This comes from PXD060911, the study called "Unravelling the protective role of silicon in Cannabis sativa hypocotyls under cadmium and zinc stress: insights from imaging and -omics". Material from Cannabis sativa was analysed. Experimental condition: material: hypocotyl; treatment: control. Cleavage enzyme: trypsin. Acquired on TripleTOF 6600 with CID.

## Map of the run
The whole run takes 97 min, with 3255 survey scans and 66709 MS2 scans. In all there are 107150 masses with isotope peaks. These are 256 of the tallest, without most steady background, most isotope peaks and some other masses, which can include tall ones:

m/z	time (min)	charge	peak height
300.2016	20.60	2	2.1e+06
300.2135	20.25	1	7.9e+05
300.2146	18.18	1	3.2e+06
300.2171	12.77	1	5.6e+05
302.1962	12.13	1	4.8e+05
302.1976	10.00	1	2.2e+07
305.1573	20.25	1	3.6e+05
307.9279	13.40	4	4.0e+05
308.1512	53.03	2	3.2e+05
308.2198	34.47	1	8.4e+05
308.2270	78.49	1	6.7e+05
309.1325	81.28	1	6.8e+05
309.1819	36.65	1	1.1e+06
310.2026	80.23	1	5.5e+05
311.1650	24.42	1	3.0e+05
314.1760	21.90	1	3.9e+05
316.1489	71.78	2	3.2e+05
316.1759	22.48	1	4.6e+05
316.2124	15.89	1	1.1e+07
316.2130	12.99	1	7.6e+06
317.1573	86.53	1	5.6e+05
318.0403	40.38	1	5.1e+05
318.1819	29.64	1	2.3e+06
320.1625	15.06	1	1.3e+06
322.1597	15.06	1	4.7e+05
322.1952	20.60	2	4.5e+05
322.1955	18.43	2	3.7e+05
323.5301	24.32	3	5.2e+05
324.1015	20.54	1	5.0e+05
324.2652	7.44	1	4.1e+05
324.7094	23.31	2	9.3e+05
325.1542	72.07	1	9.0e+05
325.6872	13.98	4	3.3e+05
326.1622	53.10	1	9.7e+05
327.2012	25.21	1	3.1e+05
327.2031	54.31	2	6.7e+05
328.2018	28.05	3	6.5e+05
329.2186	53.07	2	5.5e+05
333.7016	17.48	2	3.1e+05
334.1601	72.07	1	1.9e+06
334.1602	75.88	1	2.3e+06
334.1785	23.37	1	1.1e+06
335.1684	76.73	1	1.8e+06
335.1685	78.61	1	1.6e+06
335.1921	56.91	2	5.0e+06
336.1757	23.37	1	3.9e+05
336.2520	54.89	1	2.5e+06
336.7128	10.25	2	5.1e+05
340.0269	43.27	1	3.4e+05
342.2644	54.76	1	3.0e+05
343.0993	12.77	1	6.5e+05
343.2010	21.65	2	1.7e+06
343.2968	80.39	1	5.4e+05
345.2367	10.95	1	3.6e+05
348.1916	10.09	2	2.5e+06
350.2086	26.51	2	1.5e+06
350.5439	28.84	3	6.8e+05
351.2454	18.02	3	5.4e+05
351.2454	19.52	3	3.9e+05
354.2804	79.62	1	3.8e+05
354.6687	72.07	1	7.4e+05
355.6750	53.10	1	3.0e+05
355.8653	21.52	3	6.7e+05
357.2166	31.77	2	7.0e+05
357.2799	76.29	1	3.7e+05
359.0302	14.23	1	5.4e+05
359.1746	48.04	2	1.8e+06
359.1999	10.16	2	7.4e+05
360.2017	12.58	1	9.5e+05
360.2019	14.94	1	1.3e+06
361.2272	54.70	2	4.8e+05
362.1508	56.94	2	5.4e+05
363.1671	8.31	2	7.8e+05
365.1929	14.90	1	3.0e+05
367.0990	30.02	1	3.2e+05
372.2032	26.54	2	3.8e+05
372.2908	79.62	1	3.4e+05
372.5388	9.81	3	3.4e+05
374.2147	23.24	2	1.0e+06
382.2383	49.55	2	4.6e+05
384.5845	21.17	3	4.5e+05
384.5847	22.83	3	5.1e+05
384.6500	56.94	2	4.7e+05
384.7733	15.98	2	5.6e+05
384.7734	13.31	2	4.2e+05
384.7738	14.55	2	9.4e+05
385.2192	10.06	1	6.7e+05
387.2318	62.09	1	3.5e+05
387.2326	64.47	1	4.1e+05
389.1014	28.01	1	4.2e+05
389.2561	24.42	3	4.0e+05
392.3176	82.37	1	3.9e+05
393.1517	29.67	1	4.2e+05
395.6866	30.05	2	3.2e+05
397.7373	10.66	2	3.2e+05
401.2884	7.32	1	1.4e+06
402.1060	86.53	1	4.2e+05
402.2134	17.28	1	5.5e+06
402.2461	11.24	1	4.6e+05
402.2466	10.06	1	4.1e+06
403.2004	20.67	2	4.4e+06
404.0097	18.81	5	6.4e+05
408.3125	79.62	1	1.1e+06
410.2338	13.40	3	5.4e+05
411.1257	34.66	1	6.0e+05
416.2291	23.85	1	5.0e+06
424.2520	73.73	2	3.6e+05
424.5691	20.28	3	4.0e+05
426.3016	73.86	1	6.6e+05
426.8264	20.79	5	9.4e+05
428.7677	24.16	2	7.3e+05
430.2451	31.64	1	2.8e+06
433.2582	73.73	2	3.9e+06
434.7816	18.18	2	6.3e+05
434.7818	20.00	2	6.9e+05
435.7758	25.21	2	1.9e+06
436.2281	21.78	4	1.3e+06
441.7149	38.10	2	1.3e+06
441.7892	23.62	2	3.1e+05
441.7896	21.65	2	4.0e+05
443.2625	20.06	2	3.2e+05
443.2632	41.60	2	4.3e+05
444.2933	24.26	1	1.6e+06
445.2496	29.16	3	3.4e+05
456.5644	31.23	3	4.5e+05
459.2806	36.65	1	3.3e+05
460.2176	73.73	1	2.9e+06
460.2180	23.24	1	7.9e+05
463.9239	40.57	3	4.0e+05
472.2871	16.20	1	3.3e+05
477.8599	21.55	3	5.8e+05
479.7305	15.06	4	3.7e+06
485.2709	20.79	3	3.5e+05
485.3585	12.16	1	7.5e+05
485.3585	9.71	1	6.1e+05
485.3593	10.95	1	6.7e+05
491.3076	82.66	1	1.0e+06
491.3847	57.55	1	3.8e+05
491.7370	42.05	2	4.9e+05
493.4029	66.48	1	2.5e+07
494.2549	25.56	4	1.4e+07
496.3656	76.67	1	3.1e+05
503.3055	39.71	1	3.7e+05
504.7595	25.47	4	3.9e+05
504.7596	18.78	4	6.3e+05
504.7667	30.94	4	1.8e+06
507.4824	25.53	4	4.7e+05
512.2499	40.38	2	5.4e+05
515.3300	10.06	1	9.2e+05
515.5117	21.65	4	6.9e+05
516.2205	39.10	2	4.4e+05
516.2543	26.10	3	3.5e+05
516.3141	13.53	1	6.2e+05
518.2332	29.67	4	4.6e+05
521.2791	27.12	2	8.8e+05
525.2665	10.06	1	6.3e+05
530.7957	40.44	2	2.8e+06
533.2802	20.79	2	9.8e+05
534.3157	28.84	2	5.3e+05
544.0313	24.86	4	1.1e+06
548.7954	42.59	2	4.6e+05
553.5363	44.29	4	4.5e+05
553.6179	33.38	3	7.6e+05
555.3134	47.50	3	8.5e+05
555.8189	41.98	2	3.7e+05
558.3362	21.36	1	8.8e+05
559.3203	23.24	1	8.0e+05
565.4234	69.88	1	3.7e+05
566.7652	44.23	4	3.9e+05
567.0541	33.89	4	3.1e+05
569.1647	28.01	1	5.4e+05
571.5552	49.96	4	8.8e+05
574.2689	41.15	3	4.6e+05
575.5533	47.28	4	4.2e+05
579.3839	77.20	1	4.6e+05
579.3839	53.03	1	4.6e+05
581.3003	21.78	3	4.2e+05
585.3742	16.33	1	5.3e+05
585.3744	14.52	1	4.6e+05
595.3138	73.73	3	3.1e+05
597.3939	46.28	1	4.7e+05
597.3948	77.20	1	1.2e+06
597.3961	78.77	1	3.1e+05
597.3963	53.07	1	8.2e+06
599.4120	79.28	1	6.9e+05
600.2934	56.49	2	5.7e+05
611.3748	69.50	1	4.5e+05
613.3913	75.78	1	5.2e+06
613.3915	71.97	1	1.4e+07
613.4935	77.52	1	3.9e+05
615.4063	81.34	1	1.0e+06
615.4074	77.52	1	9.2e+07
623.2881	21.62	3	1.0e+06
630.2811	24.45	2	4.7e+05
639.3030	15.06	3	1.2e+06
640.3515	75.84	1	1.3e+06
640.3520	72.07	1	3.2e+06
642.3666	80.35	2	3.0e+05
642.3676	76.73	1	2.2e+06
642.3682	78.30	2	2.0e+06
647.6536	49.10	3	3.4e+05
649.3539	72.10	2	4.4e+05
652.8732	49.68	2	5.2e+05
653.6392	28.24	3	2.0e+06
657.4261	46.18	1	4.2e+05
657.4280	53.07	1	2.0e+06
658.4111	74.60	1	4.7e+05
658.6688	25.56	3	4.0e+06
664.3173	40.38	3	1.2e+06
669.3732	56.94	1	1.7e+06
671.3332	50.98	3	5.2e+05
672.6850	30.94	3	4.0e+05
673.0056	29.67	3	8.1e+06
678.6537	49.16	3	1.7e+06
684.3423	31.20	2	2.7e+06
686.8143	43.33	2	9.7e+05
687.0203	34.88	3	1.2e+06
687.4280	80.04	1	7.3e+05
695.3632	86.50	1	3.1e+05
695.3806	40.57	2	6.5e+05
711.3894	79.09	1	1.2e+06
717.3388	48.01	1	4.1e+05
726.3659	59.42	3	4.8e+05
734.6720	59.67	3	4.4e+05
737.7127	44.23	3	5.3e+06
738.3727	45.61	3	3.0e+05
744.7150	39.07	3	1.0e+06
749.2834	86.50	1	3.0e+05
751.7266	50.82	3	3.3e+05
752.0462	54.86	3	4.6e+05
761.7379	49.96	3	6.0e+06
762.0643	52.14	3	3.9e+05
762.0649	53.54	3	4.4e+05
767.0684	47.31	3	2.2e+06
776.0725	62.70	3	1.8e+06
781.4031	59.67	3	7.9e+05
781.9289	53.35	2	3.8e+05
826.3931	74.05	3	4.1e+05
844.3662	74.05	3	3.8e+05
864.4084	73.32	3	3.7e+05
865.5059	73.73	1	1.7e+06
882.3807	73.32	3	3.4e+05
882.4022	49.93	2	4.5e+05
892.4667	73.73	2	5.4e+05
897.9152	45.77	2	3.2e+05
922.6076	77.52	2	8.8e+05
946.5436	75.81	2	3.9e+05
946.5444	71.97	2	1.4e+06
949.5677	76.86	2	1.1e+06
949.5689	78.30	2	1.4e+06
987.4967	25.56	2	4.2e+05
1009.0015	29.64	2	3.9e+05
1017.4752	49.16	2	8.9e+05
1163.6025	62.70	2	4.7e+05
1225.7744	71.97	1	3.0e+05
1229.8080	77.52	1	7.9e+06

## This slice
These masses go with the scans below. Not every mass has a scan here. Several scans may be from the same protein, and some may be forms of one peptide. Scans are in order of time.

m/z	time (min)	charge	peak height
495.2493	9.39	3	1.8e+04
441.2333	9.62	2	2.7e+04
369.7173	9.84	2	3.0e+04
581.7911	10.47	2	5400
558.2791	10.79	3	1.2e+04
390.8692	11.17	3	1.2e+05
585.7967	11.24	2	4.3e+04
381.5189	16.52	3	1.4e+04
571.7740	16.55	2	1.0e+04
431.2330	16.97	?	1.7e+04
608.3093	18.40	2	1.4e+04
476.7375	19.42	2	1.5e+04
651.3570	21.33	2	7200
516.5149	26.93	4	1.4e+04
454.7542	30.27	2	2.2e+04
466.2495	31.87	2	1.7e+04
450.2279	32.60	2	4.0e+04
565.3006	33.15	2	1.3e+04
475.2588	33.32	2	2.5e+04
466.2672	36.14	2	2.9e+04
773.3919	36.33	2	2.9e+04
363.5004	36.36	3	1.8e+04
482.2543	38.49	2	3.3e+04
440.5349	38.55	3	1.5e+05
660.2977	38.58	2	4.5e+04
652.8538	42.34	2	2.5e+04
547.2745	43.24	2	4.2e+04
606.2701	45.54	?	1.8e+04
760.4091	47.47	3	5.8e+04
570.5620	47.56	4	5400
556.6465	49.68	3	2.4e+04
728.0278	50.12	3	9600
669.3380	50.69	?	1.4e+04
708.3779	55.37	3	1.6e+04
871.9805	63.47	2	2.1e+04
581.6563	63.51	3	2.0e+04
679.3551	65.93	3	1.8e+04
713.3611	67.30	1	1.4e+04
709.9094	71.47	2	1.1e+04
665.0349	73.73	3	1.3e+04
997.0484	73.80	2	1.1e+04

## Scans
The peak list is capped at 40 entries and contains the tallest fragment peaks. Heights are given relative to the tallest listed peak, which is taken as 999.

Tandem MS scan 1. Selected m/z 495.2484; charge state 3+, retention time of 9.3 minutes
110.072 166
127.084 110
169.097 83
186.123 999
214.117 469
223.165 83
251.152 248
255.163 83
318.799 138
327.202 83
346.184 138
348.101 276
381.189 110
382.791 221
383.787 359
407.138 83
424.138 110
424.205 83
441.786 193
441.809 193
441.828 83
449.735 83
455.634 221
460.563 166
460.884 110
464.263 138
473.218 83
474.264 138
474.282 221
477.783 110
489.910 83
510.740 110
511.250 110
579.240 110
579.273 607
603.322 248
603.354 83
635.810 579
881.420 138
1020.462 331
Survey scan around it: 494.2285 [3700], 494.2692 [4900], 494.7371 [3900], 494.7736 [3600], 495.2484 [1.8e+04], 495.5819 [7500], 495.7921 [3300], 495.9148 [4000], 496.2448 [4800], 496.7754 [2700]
Annotation:
| m/z | ion |
|---|---|
| 474.282 | y4 |
| 603.322 | y5 |
| 1020.462 | y10 |
| 510.740 | y10^2 |
| 579.273 | y11^2 |
| 635.810 | y12^2 |
| 214.117 | b2 |
| 327.202 | b3 |
| 464.263 | b4 |
| 881.420 | b9 |
| 473.218 | y9-H2O^2 |
| 186.123 | a2 |
| 251.152 | internal IH |
| 110.072 | Imm-H |
Putative IDs:
#1 NVIHGSDSAENGRK | strong

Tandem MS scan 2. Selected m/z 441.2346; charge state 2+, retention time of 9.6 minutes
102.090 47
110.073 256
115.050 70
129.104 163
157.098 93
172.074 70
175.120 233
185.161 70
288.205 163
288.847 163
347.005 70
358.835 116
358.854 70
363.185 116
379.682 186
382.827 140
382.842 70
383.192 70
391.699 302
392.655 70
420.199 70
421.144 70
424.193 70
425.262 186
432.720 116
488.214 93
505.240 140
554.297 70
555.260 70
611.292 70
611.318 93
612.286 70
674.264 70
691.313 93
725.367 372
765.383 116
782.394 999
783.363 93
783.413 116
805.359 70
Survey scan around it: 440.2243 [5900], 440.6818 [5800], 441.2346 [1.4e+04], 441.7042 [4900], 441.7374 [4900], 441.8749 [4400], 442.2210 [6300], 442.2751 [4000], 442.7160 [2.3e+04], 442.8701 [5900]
Annotation:
| m/z | ion |
|---|---|
| 175.120 | y1 |
| 288.205 | y2 |
| 425.262 | y3 |
| 554.297 | y4 |
| 611.318 | y5 |
| 725.367 | y6 |
| 363.185 | y6^2 |
| 782.394 | y7 |
| 391.699 | y7^2 |
| 157.098 | b2 |
| 383.192 | y7-NH3^2 |
| 129.104 | a2 |
| 432.720 | precursor-NH3^2 |
| 110.073 | Imm-H |
Putative IDs:
#1 VGNGEHLR | very strong

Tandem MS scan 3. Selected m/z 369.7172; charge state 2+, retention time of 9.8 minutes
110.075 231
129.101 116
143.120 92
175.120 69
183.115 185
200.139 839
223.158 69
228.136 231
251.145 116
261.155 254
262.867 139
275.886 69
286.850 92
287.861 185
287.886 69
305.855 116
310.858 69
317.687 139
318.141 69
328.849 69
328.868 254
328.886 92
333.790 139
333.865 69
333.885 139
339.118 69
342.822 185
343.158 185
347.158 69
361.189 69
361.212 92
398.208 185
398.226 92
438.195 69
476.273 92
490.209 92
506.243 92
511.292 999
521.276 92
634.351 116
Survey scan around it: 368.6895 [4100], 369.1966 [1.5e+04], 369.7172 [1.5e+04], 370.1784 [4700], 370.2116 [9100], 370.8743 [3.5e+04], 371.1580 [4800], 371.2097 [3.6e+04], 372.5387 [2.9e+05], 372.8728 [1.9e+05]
Annotation:
| m/z | ion |
|---|---|
| 261.155 | y3 |
| 398.208 | y4 |
| 511.292 | y5 |
| 228.136 | b2 |
| 129.101 | y1-H2O |
| 200.139 | a2 |
Putative IDs:
#1 NILHGGK | very weak
#2 NIIHGGK | very weak
Mass alone cannot separate the I and L versions.

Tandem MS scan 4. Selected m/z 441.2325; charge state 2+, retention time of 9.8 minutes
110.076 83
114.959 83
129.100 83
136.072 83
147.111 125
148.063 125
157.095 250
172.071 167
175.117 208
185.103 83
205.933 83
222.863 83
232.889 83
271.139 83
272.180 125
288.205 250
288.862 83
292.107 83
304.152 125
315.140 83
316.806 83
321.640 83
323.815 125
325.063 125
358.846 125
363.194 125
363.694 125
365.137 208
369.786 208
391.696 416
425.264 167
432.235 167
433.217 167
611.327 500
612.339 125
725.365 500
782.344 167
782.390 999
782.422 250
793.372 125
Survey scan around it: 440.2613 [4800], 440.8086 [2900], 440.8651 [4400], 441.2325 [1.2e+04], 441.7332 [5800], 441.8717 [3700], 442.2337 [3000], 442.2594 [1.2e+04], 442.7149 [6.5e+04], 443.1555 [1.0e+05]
The same precursor as scan 2 and at about the same time. Shared peaks include scan 2's y1, y2, y3, y5, y6, y6^2, y7 and y7^2.
Annotation:
| m/z | ion |
|---|---|
| 175.117 | y1 |
| 288.205 | y2 |
| 425.264 | y3 |
| 611.327 | y5 |
| 725.365 | y6 |
| 363.194 | y6^2 |
| 782.390 | y7 |
| 391.696 | y7^2 |
| 157.095 | b2 |
| 271.139 | b3 |
| 129.100 | a2 |
| 432.235 | precursor-H2O^2 |
| 172.071 | internal GN |
Putative IDs:
#1 VGNGEHLR | very strong

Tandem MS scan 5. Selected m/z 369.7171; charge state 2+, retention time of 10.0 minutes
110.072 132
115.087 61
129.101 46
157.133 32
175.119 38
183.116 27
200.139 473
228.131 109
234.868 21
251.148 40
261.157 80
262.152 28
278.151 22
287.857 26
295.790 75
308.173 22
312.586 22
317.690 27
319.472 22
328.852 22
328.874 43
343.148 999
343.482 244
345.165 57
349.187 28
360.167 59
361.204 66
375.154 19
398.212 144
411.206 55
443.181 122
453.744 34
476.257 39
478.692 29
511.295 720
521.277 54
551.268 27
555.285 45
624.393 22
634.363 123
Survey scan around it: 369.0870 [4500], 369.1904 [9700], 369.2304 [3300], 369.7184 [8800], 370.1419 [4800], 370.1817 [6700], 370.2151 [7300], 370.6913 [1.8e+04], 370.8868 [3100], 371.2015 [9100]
Annotation:
| m/z | ion |
|---|---|
| 261.157 | y3 |
| 398.212 | y4 |
| 511.295 | y5 |
| 624.393 | y6 |
| 228.131 | b2 |
| 129.101 | y1-H2O |
| 200.139 | a2 |
| 361.204 | precursor-NH3^2 |
| 251.148 | internal LH |
| 110.072 | Imm-H |
Putative IDs:
#1 NILHGGK | very weak
#2 NIIHGGK | very weak
Mass alone cannot separate the I and L versions.

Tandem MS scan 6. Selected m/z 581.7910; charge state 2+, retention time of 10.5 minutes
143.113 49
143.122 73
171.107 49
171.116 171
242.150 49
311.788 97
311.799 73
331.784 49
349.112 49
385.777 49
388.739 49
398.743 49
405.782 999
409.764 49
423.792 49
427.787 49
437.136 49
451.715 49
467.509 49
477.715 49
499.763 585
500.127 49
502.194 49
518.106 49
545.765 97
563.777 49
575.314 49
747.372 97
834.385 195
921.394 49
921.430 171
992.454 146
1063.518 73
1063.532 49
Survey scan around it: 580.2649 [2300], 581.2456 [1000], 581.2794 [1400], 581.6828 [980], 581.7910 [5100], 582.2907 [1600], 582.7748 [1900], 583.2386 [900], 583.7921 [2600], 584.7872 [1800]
Annotation:
| m/z | ion |
|---|---|
| 575.314 | y6 |
| 747.372 | y8 |
| 834.385 | y9 |
| 921.430 | y10 |
| 992.454 | y11 |
| 1063.518 | y12 |
| 171.116 | b2 |
| 242.150 | b3 |
Putative IDs:
#1 VAASSGDSGANVK | very strong

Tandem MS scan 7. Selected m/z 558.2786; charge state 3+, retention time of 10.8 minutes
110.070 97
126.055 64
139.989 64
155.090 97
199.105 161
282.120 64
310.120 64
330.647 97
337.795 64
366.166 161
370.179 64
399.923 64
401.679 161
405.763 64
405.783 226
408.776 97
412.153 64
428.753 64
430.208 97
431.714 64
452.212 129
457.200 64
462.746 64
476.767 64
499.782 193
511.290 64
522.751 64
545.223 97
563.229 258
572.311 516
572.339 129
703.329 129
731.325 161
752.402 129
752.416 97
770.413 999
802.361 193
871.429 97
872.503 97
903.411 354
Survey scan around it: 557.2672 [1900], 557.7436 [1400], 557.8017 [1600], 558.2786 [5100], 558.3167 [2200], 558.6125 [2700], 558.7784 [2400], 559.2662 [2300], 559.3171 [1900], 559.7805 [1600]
Annotation:
| m/z | ion |
|---|---|
| 572.311 | y6 |
| 770.413 | y8 |
| 563.229 | b6 |
| 282.120 | b6^2 |
| 330.647 | b7^2 |
| 731.325 | b8 |
| 366.166 | b8^2 |
| 802.361 | b9 |
| 401.679 | b9^2 |
| 903.411 | b10 |
| 452.212 | b10^2 |
| 752.402 | y8-H2O |
| 462.746 | y10-H2O^2 |
| 545.223 | b6-H2O |
| 703.329 | a8 |
| 110.070 | Imm-H |
Putative IDs:
#1 HHSSGGPAATPTPTAGAR | strong

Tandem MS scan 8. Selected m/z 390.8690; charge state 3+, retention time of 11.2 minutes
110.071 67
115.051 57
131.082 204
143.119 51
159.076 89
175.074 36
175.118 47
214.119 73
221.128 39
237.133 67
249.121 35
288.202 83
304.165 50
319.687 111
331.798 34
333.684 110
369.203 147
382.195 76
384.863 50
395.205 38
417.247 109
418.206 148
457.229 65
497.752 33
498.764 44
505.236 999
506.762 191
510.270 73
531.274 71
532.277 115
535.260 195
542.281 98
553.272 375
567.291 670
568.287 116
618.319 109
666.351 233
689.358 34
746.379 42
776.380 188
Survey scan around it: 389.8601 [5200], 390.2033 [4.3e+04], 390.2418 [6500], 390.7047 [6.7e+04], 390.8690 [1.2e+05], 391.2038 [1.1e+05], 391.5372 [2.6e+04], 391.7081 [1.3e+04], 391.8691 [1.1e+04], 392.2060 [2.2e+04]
Annotation:
| m/z | ion |
|---|---|
| 175.118 | y1 |
| 304.165 | y2 |
| 418.206 | y3 |
| 505.236 | y4 |
| 618.319 | y5 |
| 689.358 | y6 |
| 776.380 | y7 |
| 457.229 | y8^2 |
| 506.762 | y9^2 |
| 542.281 | y10^2 |
| 159.076 | b2 |
| 395.205 | b4 |
| 553.272 | b6 |
| 666.351 | b7 |
| 333.684 | b7^2 |
| 497.752 | y9-H2O^2 |
| 535.260 | b6-H2O |
| 131.082 | a2 |
| 384.863 | precursor-H2O^3 |
| 237.133 | internal VH |
| 110.071 | Imm-H |
Putative IDs:
#1 SAVHSAISNER | very strong

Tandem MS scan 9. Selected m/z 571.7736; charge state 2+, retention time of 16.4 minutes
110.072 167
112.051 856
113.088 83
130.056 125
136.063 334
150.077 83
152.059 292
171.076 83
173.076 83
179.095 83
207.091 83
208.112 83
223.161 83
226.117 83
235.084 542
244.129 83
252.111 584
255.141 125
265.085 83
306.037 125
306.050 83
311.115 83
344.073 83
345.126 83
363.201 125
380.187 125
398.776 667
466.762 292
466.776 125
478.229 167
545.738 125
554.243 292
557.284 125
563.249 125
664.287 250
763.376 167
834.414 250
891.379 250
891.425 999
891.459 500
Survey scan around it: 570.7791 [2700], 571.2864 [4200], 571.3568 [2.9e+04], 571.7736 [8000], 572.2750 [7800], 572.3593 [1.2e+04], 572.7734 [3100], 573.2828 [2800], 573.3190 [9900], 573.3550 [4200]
Annotation:
| m/z | ion |
|---|---|
| 363.201 | y3 |
| 478.229 | y4 |
| 763.376 | y6 |
| 834.414 | y7 |
| 252.111 | b2 |
| 235.084 | b2-NH3 |
| 110.072 | Imm-H |
Putative IDs:
#1 NHGAVWDTSR | very strong

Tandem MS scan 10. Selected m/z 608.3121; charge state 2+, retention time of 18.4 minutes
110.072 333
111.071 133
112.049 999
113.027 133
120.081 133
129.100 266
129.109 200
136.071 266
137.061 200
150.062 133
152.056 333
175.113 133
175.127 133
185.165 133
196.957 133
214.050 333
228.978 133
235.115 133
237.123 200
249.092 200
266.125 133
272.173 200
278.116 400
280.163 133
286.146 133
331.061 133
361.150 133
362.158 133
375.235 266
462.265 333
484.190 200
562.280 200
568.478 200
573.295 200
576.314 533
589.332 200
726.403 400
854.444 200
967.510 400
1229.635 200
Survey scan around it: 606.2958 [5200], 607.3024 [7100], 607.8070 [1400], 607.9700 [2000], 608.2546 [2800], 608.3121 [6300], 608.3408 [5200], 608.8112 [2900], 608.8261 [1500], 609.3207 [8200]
Annotation:
| m/z | ion |
|---|---|
| 375.235 | y3 |
| 589.332 | y5 |
| 726.403 | y6 |
| 854.444 | y7 |
| 249.092 | b2 |
| 576.314 | precursor-CH4SO^2 |
| 110.072 | Imm-H |
Putative IDs:
#1 TM[+15.9949]IQHVDLSR | very strong

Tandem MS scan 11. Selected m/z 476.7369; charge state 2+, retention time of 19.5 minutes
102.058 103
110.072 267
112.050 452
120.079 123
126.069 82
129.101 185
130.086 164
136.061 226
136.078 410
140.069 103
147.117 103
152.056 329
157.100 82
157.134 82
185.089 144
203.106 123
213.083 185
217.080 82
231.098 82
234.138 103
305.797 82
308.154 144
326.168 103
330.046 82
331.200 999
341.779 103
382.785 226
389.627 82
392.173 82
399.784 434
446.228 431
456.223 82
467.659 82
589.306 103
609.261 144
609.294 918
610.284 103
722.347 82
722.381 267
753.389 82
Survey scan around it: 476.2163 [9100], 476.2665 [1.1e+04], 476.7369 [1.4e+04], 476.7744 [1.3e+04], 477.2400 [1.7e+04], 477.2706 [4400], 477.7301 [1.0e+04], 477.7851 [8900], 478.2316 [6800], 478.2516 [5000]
Annotation:
| m/z | ion |
|---|---|
| 331.200 | y3 |
| 446.228 | y4 |
| 609.294 | y5 |
| 722.381 | y6 |
| 231.098 | b2 |
| 130.086 | y1-NH3 |
| 213.083 | b2-H2O |
| 326.168 | b3-H2O |
| 102.058 | a1 |
| 203.106 | a2 |
| 136.078 | Imm-Y |
Putative IDs:
#1 ETIYDPSK | moderate

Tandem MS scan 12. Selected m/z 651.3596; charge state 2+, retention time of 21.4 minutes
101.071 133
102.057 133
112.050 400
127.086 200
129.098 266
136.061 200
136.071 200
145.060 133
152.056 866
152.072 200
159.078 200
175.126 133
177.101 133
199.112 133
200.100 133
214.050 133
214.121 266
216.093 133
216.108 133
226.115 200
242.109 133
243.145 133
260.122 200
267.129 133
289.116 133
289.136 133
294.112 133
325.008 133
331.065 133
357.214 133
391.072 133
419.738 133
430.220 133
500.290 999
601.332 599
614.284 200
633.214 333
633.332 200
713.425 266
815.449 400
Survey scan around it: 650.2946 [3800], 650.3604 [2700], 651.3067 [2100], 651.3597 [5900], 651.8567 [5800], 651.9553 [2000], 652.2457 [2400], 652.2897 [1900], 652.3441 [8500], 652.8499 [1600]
Annotation:
| m/z | ion |
|---|---|
| 500.290 | y4 |
| 601.332 | y5 |
| 815.449 | y7 |
| 159.078 | b2 |
| 260.122 | b3 |
| 242.109 | b3-H2O |
| 101.071 | Imm-Q |
Putative IDs:
#1 TGTLNTLTPQQK | strong

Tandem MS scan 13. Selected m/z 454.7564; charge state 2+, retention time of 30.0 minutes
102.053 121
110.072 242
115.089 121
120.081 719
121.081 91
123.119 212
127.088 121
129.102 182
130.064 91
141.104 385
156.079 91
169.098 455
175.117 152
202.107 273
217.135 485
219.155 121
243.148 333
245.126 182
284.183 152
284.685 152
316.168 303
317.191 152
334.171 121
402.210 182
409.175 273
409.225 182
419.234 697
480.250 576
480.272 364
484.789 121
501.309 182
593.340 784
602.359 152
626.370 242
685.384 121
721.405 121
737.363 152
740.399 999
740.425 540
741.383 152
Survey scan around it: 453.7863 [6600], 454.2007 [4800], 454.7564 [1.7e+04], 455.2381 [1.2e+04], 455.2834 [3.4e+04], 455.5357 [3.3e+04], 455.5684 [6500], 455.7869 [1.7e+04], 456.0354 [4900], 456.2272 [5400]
Annotation:
| m/z | ion |
|---|---|
| 175.117 | y1 |
| 409.225 | y3 |
| 480.250 | y4 |
| 593.340 | y5 |
| 740.399 | y6 |
| 419.234 | y7^2 |
| 169.098 | b2 |
| 316.168 | b3 |
| 141.104 | a2 |
| 217.135 | internal PF-CO |
| 245.126 | internal PF |
| 120.081 | Imm-F |
Putative IDs:
#1 APFIAAYR | very strong

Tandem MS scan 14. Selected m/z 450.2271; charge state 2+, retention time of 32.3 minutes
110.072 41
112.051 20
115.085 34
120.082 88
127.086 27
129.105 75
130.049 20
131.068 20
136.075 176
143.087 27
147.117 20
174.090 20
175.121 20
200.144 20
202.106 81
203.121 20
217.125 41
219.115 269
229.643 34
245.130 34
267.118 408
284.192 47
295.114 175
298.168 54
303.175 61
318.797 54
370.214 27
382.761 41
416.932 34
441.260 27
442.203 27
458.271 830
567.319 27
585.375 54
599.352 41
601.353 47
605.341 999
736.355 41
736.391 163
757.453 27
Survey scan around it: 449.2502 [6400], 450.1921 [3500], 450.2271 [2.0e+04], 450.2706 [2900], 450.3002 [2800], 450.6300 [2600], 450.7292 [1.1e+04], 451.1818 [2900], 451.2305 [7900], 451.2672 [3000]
Annotation:
| m/z | ion |
|---|---|
| 175.121 | y1 |
| 458.271 | y4 |
| 229.643 | y4^2 |
| 605.341 | y5 |
| 303.175 | y5^2 |
| 736.391 | y6 |
| 295.114 | b2 |
| 245.130 | y2-NH3 |
| 267.118 | a2 |
| 120.082 | Imm-F |
| 136.075 | Imm-Y |
Putative IDs:
#1 YMFPVSR | strong

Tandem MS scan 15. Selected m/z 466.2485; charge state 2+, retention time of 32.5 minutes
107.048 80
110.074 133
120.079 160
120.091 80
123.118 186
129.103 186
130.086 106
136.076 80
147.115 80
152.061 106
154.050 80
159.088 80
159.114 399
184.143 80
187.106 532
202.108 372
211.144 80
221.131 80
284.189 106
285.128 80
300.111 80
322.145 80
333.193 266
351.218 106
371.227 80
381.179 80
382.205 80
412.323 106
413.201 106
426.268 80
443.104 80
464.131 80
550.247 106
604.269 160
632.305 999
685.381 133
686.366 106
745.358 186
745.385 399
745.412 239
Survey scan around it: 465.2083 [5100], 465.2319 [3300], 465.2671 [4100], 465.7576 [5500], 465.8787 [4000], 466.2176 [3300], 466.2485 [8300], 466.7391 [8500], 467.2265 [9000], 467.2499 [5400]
Annotation:
| m/z | ion |
|---|---|
| 147.115 | y1 |
| 333.193 | y2 |
| 632.305 | y5 |
| 745.385 | y6 |
| 187.106 | b2 |
| 129.103 | y1-H2O |
| 130.086 | y1-NH3 |
| 159.114 | a2 |
| 211.144 | internal LP |
| 413.201 | internal LPSD |
Putative IDs:
#1 SVLPSDWK | strong

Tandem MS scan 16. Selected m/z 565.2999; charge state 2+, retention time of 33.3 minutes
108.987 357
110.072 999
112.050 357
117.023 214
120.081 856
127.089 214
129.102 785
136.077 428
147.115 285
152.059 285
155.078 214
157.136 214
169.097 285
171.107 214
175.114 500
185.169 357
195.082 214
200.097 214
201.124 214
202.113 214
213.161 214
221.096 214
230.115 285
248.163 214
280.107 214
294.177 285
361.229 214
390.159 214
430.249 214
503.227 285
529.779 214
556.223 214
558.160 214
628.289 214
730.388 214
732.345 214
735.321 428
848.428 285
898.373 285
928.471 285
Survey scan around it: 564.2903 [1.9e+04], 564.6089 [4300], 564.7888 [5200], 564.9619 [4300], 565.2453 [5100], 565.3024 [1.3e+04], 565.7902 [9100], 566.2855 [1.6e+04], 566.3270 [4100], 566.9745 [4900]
Annotation:
| m/z | ion |
|---|---|
| 147.115 | y1 |
| 294.177 | y2 |
| 735.321 | y6 |
| 848.428 | y7 |
| 529.779 | y9^2 |
| 169.097 | b2 |
| 129.102 | y1-H2O |
| 120.081 | Imm-F |
Putative IDs:
#1 APLIDNPDFK | very strong

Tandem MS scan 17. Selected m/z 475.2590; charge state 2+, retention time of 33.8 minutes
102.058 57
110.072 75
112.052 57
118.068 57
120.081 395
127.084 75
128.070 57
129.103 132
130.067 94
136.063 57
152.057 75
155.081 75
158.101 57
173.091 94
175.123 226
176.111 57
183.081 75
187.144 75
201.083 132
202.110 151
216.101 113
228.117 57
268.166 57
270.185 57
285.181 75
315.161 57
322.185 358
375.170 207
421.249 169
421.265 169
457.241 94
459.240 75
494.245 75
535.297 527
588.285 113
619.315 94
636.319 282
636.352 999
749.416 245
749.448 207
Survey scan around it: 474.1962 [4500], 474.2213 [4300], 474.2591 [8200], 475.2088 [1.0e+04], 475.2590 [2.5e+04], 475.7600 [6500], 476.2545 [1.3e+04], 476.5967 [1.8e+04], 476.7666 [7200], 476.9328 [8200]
Annotation:
| m/z | ion |
|---|---|
| 322.185 | y2 |
| 421.249 | y3 |
| 535.297 | y4 |
| 636.352 | y5 |
| 749.416 | y6 |
| 201.083 | b2 |
| 619.315 | y5-NH3 |
| 173.091 | a2 |
| 315.161 | internal TNV |
| 120.081 | Imm-F |
Putative IDs:
#1 EALTNVFR | moderate

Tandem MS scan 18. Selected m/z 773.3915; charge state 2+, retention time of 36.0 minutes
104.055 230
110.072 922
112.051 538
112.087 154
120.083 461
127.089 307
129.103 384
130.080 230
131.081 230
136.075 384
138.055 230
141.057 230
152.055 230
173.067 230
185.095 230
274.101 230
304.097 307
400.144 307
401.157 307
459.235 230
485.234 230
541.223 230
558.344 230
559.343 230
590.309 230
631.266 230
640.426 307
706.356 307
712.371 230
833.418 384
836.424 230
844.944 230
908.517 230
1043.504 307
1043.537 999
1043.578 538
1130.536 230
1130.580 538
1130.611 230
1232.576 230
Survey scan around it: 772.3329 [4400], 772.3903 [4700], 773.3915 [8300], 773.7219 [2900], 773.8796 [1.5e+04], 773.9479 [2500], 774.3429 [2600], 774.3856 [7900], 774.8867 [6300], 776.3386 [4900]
Annotation:
| m/z | ion |
|---|---|
| 833.418 | y8 |
| 1043.537 | y10 |
| 1130.580 | y11 |
| 104.055 | Imm-M |
| 112.087 | Imm-R-NH3 |
Putative IDs:
#1 MGNLSPLTGSNGEIR | weak

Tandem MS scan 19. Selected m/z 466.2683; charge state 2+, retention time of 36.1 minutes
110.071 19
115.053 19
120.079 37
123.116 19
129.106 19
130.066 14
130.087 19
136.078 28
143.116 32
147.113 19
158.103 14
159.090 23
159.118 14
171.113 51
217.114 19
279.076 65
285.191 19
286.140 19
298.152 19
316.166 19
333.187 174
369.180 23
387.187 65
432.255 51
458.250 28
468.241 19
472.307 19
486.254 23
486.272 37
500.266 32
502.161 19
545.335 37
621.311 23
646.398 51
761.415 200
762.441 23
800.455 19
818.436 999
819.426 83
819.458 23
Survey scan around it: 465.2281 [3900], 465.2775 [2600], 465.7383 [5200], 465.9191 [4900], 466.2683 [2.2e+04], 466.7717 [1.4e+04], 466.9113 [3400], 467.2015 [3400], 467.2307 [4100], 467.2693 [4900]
Annotation:
| m/z | ion |
|---|---|
| 147.113 | y1 |
| 333.187 | y2 |
| 432.255 | y3 |
| 545.335 | y4 |
| 646.398 | y5 |
| 761.415 | y6 |
| 818.436 | y7 |
| 171.113 | b2 |
| 286.140 | b3 |
| 387.187 | b4 |
| 500.266 | b5 |
| 130.087 | y1-NH3 |
| 316.166 | y2-NH3 |
| 369.180 | b4-H2O |
| 143.116 | a2 |
| 159.090 | Imm-W |
Putative IDs:
#1 IGDTLVWK | very strong

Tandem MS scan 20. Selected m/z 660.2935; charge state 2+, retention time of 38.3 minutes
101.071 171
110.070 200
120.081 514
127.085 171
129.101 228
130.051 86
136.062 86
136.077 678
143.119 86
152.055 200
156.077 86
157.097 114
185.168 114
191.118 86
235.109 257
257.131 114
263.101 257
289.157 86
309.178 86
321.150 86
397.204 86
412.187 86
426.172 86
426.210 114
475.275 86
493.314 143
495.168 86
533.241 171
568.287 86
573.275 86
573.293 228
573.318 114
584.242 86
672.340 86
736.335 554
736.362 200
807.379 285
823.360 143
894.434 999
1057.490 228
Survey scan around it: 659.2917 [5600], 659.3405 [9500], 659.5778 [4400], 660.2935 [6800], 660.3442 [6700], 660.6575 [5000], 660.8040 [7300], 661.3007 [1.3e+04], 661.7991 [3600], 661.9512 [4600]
Annotation:
| m/z | ion |
|---|---|
| 289.157 | y2 |
| 573.293 | y4 |
| 736.362 | y5 |
| 807.379 | y6 |
| 894.434 | y7 |
| 1057.490 | y8 |
| 263.101 | b2 |
| 426.172 | b3 |
| 584.242 | b5 |
| 235.109 | a2 |
| 110.070 | Imm-H |
| 120.081 | Imm-F |
| 136.077 | Imm-Y |
Putative IDs:
#1 FDYSAYFHNR | very strong

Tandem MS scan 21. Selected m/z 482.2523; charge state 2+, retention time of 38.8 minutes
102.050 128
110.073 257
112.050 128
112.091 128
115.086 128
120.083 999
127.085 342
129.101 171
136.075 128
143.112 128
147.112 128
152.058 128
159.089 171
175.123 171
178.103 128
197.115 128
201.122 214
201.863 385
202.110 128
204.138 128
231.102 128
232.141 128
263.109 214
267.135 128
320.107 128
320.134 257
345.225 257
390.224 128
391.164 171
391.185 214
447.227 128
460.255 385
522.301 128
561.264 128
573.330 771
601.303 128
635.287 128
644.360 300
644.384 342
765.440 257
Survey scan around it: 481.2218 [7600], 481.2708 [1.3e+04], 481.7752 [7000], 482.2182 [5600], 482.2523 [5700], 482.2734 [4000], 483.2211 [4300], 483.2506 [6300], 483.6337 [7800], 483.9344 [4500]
Annotation:
| m/z | ion |
|---|---|
| 232.141 | y2 |
| 345.225 | y3 |
| 460.255 | y4 |
| 573.330 | y5 |
| 644.384 | y6 |
| 391.164 | b4 |
| 447.227 | internal DFAI |
| 120.083 | Imm-F |
Putative IDs:
#1 GDFAIDIGR | very strong

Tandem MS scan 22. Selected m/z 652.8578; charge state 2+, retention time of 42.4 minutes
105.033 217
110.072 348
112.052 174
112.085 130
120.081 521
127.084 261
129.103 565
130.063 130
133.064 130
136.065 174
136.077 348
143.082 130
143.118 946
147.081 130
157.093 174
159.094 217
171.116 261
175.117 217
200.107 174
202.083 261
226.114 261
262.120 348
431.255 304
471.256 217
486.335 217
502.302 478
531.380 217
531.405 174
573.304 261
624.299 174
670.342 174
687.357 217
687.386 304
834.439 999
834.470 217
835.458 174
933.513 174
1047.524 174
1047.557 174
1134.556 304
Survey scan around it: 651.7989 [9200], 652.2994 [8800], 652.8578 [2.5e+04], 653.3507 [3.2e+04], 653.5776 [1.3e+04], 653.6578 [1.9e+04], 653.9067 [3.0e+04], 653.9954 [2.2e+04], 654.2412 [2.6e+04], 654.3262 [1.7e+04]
Annotation:
| m/z | ion |
|---|---|
| 431.255 | y4 |
| 502.302 | y5 |
| 687.386 | y7 |
| 834.439 | y8 |
| 933.513 | y9 |
| 1047.557 | y10 |
| 171.116 | b2 |
| 471.256 | b5 |
| 129.103 | y1-H2O |
| 670.342 | y7-NH3 |
| 143.118 | a2 |
| 143.082 | internal AA |
| 202.083 | internal SN |
| 262.120 | internal FN |
| 120.081 | Imm-F |
Putative IDs:
#1 GLSNVFNAAGLNK | very strong

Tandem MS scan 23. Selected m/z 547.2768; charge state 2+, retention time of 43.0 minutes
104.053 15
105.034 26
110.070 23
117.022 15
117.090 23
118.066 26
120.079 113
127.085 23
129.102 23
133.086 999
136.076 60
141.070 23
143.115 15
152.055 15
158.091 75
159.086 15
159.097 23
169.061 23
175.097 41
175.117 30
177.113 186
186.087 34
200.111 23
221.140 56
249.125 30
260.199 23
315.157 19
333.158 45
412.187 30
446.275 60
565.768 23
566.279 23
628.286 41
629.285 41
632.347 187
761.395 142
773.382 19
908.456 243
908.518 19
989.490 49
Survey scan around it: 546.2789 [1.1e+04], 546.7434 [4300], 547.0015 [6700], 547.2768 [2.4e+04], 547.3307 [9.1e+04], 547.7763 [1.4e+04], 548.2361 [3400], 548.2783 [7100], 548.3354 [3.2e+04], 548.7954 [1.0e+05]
Annotation:
| m/z | ion |
|---|---|
| 175.117 | y1 |
| 446.275 | y4 |
| 632.347 | y5 |
| 761.395 | y6 |
| 908.456 | y7 |
| 186.087 | b2 |
| 333.158 | b3 |
| 169.061 | b2-NH3 |
| 158.091 | a2 |
| 120.079 | Imm-F |
| 159.097 | a2 iso1 |
Putative IDs:
#1 NAFEWGLTR | strong

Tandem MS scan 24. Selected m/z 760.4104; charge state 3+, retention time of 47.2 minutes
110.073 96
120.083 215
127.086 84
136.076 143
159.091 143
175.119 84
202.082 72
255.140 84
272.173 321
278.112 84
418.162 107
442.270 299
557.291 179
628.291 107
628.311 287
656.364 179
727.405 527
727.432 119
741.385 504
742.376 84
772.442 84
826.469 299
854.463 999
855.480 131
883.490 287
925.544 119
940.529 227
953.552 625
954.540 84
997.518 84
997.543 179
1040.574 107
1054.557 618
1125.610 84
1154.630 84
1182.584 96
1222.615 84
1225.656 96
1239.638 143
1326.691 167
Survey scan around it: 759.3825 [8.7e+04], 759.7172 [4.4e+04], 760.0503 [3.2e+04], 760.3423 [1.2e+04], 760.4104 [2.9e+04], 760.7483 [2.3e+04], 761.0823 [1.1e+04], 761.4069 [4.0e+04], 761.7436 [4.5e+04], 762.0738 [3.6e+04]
Annotation:
| m/z | ion |
|---|---|
| 175.119 | y1 |
| 272.173 | y2 |
| 442.270 | y4 |
| 656.364 | y6 |
| 727.405 | y7 |
| 826.469 | y8 |
| 883.490 | y9 |
| 940.529 | y10 |
| 997.543 | y11 |
| 1054.557 | y12 |
| 1125.610 | y13 |
| 1239.638 | y15 |
| 1326.691 | y16 |
| 628.311 | b5 |
| 741.385 | b6 |
| 854.463 | b7 |
| 953.552 | b8 |
| 1040.574 | b9 |
| 1154.630 | b11 |
| 1225.656 | b12 |
| 255.140 | y2-NH3 |
| 1222.615 | y15-NH3 |
| 925.544 | a8 |
| 202.082 | internal SGG |
Putative IDs:
#1 RNIEDLIVSGGAGGGGVAVDAVPR | very strong

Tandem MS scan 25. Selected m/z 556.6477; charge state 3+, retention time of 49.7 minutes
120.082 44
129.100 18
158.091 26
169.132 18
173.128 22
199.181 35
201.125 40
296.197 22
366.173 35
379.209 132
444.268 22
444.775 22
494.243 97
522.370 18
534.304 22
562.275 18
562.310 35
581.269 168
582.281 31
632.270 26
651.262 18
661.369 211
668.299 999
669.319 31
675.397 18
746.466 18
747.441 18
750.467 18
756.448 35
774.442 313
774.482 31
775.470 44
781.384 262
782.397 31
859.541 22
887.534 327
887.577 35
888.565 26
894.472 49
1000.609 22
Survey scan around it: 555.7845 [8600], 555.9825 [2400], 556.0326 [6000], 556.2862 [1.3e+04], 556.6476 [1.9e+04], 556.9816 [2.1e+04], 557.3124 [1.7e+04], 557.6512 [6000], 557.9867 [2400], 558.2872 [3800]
Annotation:
| m/z | ion |
|---|---|
| 379.209 | y3 |
| 494.243 | y4 |
| 581.269 | y5 |
| 668.299 | y6 |
| 781.384 | y7 |
| 894.472 | y8 |
| 366.173 | b3 |
| 661.369 | b6 |
| 774.442 | b7 |
| 887.534 | b8 |
| 444.268 | b8^2 |
| 1000.609 | b9 |
| 158.091 | y1-NH3 |
| 651.262 | y6-NH3 |
| 756.448 | b7-H2O |
| 201.125 | a2 |
| 859.541 | a8 |
| 296.197 | internal PVV |
| 120.082 | Imm-F |
Putative IDs:
#1 LDHPVVLLISSDGFR | very strong

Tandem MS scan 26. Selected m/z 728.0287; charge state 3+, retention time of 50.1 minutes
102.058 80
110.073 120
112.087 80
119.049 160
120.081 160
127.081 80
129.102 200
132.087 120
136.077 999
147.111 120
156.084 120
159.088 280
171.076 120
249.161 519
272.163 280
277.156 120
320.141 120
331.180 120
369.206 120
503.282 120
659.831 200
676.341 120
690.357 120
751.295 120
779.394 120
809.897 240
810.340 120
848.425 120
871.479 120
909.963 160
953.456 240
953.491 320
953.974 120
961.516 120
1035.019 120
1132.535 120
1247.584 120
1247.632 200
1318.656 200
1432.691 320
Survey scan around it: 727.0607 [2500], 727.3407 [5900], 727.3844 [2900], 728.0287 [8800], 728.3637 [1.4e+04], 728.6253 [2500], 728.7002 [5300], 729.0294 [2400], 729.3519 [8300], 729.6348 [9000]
Annotation:
| m/z | ion |
|---|---|
| 147.111 | y1 |
| 503.282 | y5 |
| 1247.584 | y11 |
| 1318.656 | y12 |
| 659.831 | y12^2 |
| 1432.691 | y13 |
| 809.897 | y14^2 |
| 909.963 | y16^2 |
| 953.456 | y17^2 |
| 277.156 | b2 |
| 953.974 | b17^2 |
| 129.102 | y1-H2O |
| 249.161 | a2 |
| 112.087 | Imm-R-NH3 |
| 136.077 | Imm-Y |
Putative IDs:
#1 IYSSLWNADDWATRGGLEK | strong

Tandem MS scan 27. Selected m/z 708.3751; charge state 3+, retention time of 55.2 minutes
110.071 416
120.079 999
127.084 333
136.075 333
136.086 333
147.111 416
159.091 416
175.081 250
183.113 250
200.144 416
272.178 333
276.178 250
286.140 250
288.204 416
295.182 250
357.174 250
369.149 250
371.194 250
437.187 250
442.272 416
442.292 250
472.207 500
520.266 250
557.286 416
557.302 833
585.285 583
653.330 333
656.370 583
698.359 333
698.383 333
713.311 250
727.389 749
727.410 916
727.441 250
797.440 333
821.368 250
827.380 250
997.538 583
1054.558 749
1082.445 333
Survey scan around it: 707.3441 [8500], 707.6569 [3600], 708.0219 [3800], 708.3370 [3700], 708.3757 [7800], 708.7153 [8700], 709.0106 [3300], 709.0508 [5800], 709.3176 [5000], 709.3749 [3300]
Compared with scan 24, the neutral mass is about 156.11 Da lighter. Shared peaks include scan 24's y4, y6, y7, y11 and y12. Shifted by that mass: that scan's b5 to 472.207 (b4 here), b6 to 585.285 (b5 here), b8 to 797.440 (b7 here).
Annotation:
| m/z | ion |
|---|---|
| 442.272 | y4 |
| 557.302 | y5 |
| 656.370 | y6 |
| 727.410 | y7 |
| 997.538 | y11 |
| 1054.558 | y12 |
| 357.174 | b3 |
| 472.207 | b4 |
| 585.285 | b5 |
| 698.383 | b6 |
| 797.440 | b7 |
| 286.140 | internal AVD |
Putative IDs:
#1 NIEDLIVSGGAGGGGVAVDAVPR | very strong

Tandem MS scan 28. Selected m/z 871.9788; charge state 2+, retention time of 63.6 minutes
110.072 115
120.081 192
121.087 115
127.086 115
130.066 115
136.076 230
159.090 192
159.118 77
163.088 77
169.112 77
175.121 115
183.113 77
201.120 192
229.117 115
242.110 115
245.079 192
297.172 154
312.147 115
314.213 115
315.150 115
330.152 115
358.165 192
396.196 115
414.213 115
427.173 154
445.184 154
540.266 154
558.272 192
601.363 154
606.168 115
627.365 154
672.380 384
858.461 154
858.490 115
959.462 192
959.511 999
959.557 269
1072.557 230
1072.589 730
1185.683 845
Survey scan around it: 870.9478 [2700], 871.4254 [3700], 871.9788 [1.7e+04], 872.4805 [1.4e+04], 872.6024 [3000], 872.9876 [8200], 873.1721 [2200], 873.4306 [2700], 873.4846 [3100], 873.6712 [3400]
Annotation:
| m/z | ion |
|---|---|
| 175.121 | y1 |
| 672.380 | y6 |
| 858.461 | y7 |
| 959.511 | y8 |
| 1072.589 | y9 |
| 1185.683 | y10 |
| 229.117 | b2 |
| 358.165 | b3 |
| 445.184 | b4 |
| 558.272 | b5 |
| 414.213 | y3-NH3 |
| 540.266 | b5-H2O |
| 201.120 | a2 |
| 245.079 | internal DE |
| 159.090 | Imm-W |
Putative IDs:
#1 LDESLLITWAGIQQR | very strong

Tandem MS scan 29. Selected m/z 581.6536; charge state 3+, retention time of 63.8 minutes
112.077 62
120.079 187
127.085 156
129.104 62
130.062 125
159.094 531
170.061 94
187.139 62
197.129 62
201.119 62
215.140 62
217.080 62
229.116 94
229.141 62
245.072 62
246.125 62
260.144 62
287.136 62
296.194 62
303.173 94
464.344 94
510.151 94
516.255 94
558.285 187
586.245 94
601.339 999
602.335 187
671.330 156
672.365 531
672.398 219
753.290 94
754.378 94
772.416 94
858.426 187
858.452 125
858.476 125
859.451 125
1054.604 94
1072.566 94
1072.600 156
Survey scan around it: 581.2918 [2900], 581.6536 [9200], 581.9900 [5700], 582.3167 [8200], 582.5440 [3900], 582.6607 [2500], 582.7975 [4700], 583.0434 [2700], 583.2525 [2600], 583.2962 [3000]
The same neutral mass as scan 28, at another charge and at about the same time. Recurring here: that scan's b2, b5, y6, y7 and y9.
Annotation:
| m/z | ion |
|---|---|
| 303.173 | y2 |
| 601.339 | y5 |
| 672.365 | y6 |
| 858.452 | y7 |
| 1072.600 | y9 |
| 229.116 | b2 |
| 558.285 | b5 |
| 201.119 | a2 |
| 197.129 | internal IT-H2O |
| 215.140 | internal IT |
| 217.080 | internal ES |
| 159.094 | Imm-W |
| 859.451 | y7 iso1 |
Putative IDs:
#1 LDESLLITWAGIQQR | very strong

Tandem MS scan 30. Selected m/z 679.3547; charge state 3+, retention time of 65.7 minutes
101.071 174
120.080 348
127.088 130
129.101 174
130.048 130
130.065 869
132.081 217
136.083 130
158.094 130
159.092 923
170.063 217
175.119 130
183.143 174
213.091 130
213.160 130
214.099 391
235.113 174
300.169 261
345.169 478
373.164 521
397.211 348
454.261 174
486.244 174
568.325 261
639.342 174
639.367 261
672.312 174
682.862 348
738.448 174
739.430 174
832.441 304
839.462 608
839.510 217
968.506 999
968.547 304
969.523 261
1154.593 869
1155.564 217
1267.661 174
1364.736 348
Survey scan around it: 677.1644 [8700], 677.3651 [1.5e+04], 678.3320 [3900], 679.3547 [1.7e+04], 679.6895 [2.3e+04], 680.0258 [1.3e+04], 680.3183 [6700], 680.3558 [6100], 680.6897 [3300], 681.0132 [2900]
Annotation:
| m/z | ion |
|---|---|
| 568.325 | y5 |
| 639.367 | y6 |
| 839.462 | y8 |
| 968.506 | y9 |
| 1154.593 | y10 |
| 1267.661 | y11 |
| 1364.736 | y12 |
| 682.862 | y12^2 |
| 832.441 | y15^2 |
| 373.164 | b2 |
| 486.244 | b3 |
| 672.312 | b5 |
| 129.101 | y1-H2O |
| 345.169 | a2 |
| 300.169 | internal WL |
| 159.092 | Imm-W |
Putative IDs:
#1 WWLGEPLWETVANHGLK | very strong

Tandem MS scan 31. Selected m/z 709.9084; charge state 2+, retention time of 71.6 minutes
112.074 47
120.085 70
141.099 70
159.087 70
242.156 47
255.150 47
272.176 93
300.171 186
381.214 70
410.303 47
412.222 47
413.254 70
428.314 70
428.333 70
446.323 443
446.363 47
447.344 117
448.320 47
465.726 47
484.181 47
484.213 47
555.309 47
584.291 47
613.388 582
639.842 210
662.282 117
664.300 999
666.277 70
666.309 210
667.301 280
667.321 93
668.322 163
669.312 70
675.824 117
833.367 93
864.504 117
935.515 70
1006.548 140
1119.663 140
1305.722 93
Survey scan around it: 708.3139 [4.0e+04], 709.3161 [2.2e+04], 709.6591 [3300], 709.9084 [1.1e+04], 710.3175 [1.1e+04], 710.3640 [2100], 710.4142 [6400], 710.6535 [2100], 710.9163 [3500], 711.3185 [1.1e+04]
Annotation:
| m/z | ion |
|---|---|
| 381.214 | y3 |
| 935.515 | y8 |
| 1006.548 | y9 |
| 1119.663 | y10 |
| 1305.722 | y11 |
| 300.171 | b2 |
| 413.254 | b3 |
| 272.176 | a2 |
Putative IDs:
#1 IWLAAIQELFSK | moderate

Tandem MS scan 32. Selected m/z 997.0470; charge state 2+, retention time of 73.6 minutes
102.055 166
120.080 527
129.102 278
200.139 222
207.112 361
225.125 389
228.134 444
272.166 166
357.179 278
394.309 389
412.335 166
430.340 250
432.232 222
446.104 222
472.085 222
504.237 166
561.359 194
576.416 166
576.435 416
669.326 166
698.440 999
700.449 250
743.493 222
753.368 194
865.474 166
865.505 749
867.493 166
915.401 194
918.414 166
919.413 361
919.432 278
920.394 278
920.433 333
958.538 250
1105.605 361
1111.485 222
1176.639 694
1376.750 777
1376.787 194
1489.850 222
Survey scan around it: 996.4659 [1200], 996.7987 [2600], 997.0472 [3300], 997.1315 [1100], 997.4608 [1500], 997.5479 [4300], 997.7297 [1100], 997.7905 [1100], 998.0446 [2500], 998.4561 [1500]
Annotation:
| m/z | ion |
|---|---|
| 958.538 | y9 |
| 1105.605 | y10 |
| 1176.639 | y11 |
| 1376.750 | y13 |
| 1489.850 | y14 |
| 228.134 | b2 |
| 357.179 | b3 |
| 504.237 | b4 |
| 200.139 | a2 |
| 102.055 | Imm-E |
| 120.080 | Imm-F |
Putative IDs:
#1 NLEFISLAFNSLTGTIPR | strong

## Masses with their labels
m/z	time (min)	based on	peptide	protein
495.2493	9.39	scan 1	NVIHGSDSAENGRK	nucleoside-diphosphate kinase (A0A7J6HKH5)
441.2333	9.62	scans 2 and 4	VGNGEHLR	Uncharacterized protein (A0A803NT58)
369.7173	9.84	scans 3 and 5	NILHGGK (only a guess)	Aldose 1-epimerase (A0A803QM79), if the peptide is right
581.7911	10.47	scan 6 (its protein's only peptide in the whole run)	VAASSGDSGANVK	V-type proton ATPase subunit G (A0A7J6GGV2) (rests on one peptide)
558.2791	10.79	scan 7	HHSSGGPAATPTPTAGAR	UspA domain-containing protein (A0A7J6HC75)
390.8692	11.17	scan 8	SAVHSAISNER	Peroxidase (A0A803PWX8) (or a close relative)
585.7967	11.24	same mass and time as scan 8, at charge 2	SAVHSAISNER	Peroxidase (A0A803PWX8) (or a close relative)
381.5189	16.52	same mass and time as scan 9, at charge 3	NHGAVWDTSR	Expansin-like A2 (A0A803NQX9)
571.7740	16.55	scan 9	NHGAVWDTSR	Expansin-like A2 (A0A803NQX9)
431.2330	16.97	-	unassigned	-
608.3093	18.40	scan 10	TM[+15.9949]IQHVDLSR	Leucine-rich repeat-containing N-terminal plant-type domain-containing protein (A0A803QP82)
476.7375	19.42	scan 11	ETIYDPSK (uncertain)	Peptidase A1 domain-containing protein (A0A803NGA3), if the peptide is right
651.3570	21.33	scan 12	TGTLNTLTPQQK	FAS1 domain-containing protein (A0A7J6HAN1)
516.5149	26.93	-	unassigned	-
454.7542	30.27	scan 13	APFIAAYR	Xyloglucan endotransglucosylase/hydrolase (A0A803PC13)
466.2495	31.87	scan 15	SVLPSDWK	Expansin-like A2 (A0A803NQX9)
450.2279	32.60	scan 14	YMFPVSR	Uncharacterized protein (A0A803PES2)
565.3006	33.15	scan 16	APLIDNPDFK	Calreticulin (A0A7J6HB83)
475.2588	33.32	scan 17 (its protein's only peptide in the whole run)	EALTNVFR (uncertain)	Succinate dehydrogenase subunit 5, mitochondrial (A0A7J6EBA7), if the peptide is right (rests on one peptide)
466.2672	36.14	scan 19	IGDTLVWK	Phytocyanin domain-containing protein (A0A7J6FR32)
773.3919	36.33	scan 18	MGNLSPLTGSNGEIR (uncertain)	a variant or close relative of Peroxidase (A0A803PWX8), if the peptide is right
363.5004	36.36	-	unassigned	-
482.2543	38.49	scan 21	GDFAIDIGR	nucleoside-diphosphate kinase (A0A7J6HKH5)
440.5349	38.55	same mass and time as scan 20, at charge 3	FDYSAYFHNR	Leucine-rich repeat-containing N-terminal plant-type domain-containing protein (A0A803QP82)
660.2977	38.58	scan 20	FDYSAYFHNR	Leucine-rich repeat-containing N-terminal plant-type domain-containing protein (A0A803QP82)
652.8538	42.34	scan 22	GLSNVFNAAGLNK	Uncharacterized protein (A0A803PES2)
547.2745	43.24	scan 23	NAFEWGLTR	folate gamma-glutamyl hydrolase (A0A7J6ECS4)
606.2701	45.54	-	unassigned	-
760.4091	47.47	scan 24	RNIEDLIVSGGAGGGGVAVDAVPR	60S acidic ribosomal protein P1 (A0A803NTQ5)
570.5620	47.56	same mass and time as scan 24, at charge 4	RNIEDLIVSGGAGGGGVAVDAVPR	60S acidic ribosomal protein P1 (A0A803NTQ5)
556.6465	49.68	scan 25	LDHPVVLLISSDGFR	Uncharacterized protein (A0A803NT58)
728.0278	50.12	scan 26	IYSSLWNADDWATRGGLEK	Xyloglucan endotransglucosylase/hydrolase (A0A803PC13)
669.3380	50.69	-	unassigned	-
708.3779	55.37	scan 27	NIEDLIVSGGAGGGGVAVDAVPR	60S acidic ribosomal protein P1 (A0A803NTQ5)
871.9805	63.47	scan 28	LDESLLITWAGIQQR	Monocopper oxidase-like protein SKU5 (A0A803PM57)
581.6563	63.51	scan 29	LDESLLITWAGIQQR	Monocopper oxidase-like protein SKU5 (A0A803PM57)
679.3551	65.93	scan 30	WWLGEPLWETVANHGLK	Uncharacterized protein (A0A803NT58)
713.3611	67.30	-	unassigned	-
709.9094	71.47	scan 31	IWLAAIQELFSK (uncertain)	ABC1 atypical kinase-like domain-containing protein (A0A7J6FHW7), if the peptide is right
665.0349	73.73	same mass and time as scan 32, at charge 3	NLEFISLAFNSLTGTIPR	Leucine-rich repeat-containing N-terminal plant-type domain-containing protein (A0A803QP82)
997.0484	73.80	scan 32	NLEFISLAFNSLTGTIPR	Leucine-rich repeat-containing N-terminal plant-type domain-containing protein (A0A803QP82)

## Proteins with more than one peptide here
- Scans 1 and 21: 2 peptides of nucleoside-diphosphate kinase (F8388_001575, A0A7J6HKH5). These scans cover residues 103-125 of its 148 residues.
- Scans 2, 4, 25 and 30: 3 peptides of Uncharacterized protein (A0A803NT58). These scans cover residues 100-114, 189-205 and 375-382 of its 492 residues.
- Scans 9 and 15: 2 peptides of Expansin-like A2 (LOC115702055, A0A803NQX9). These scans cover residues 193-202 and 227-234 of its 263 residues.
- Scans 10, 20 and 32: 3 peptides of Leucine-rich repeat-containing N-terminal plant-type domain-containing protein (LOC115699588, A0A803QP82). These scans cover residues 147-164, 243-252 and 314-323 of its 334 residues.
- Scans 13 and 26: 2 peptides of Xyloglucan endotransglucosylase/hydrolase (LOC115712815, A0A803PC13). These scans cover residues 191-209 and 215-222 of its 294 residues.
- Scans 14 and 22: 2 peptides of Uncharacterized protein (LOC115714370, A0A803PES2). These scans cover residues 183-202 of its 414 residues.
- Scans 24 and 27: 2 peptides of 60S acidic ribosomal protein P1 (A0A803NTQ5). These scans cover residues 53-76 of its 120 residues.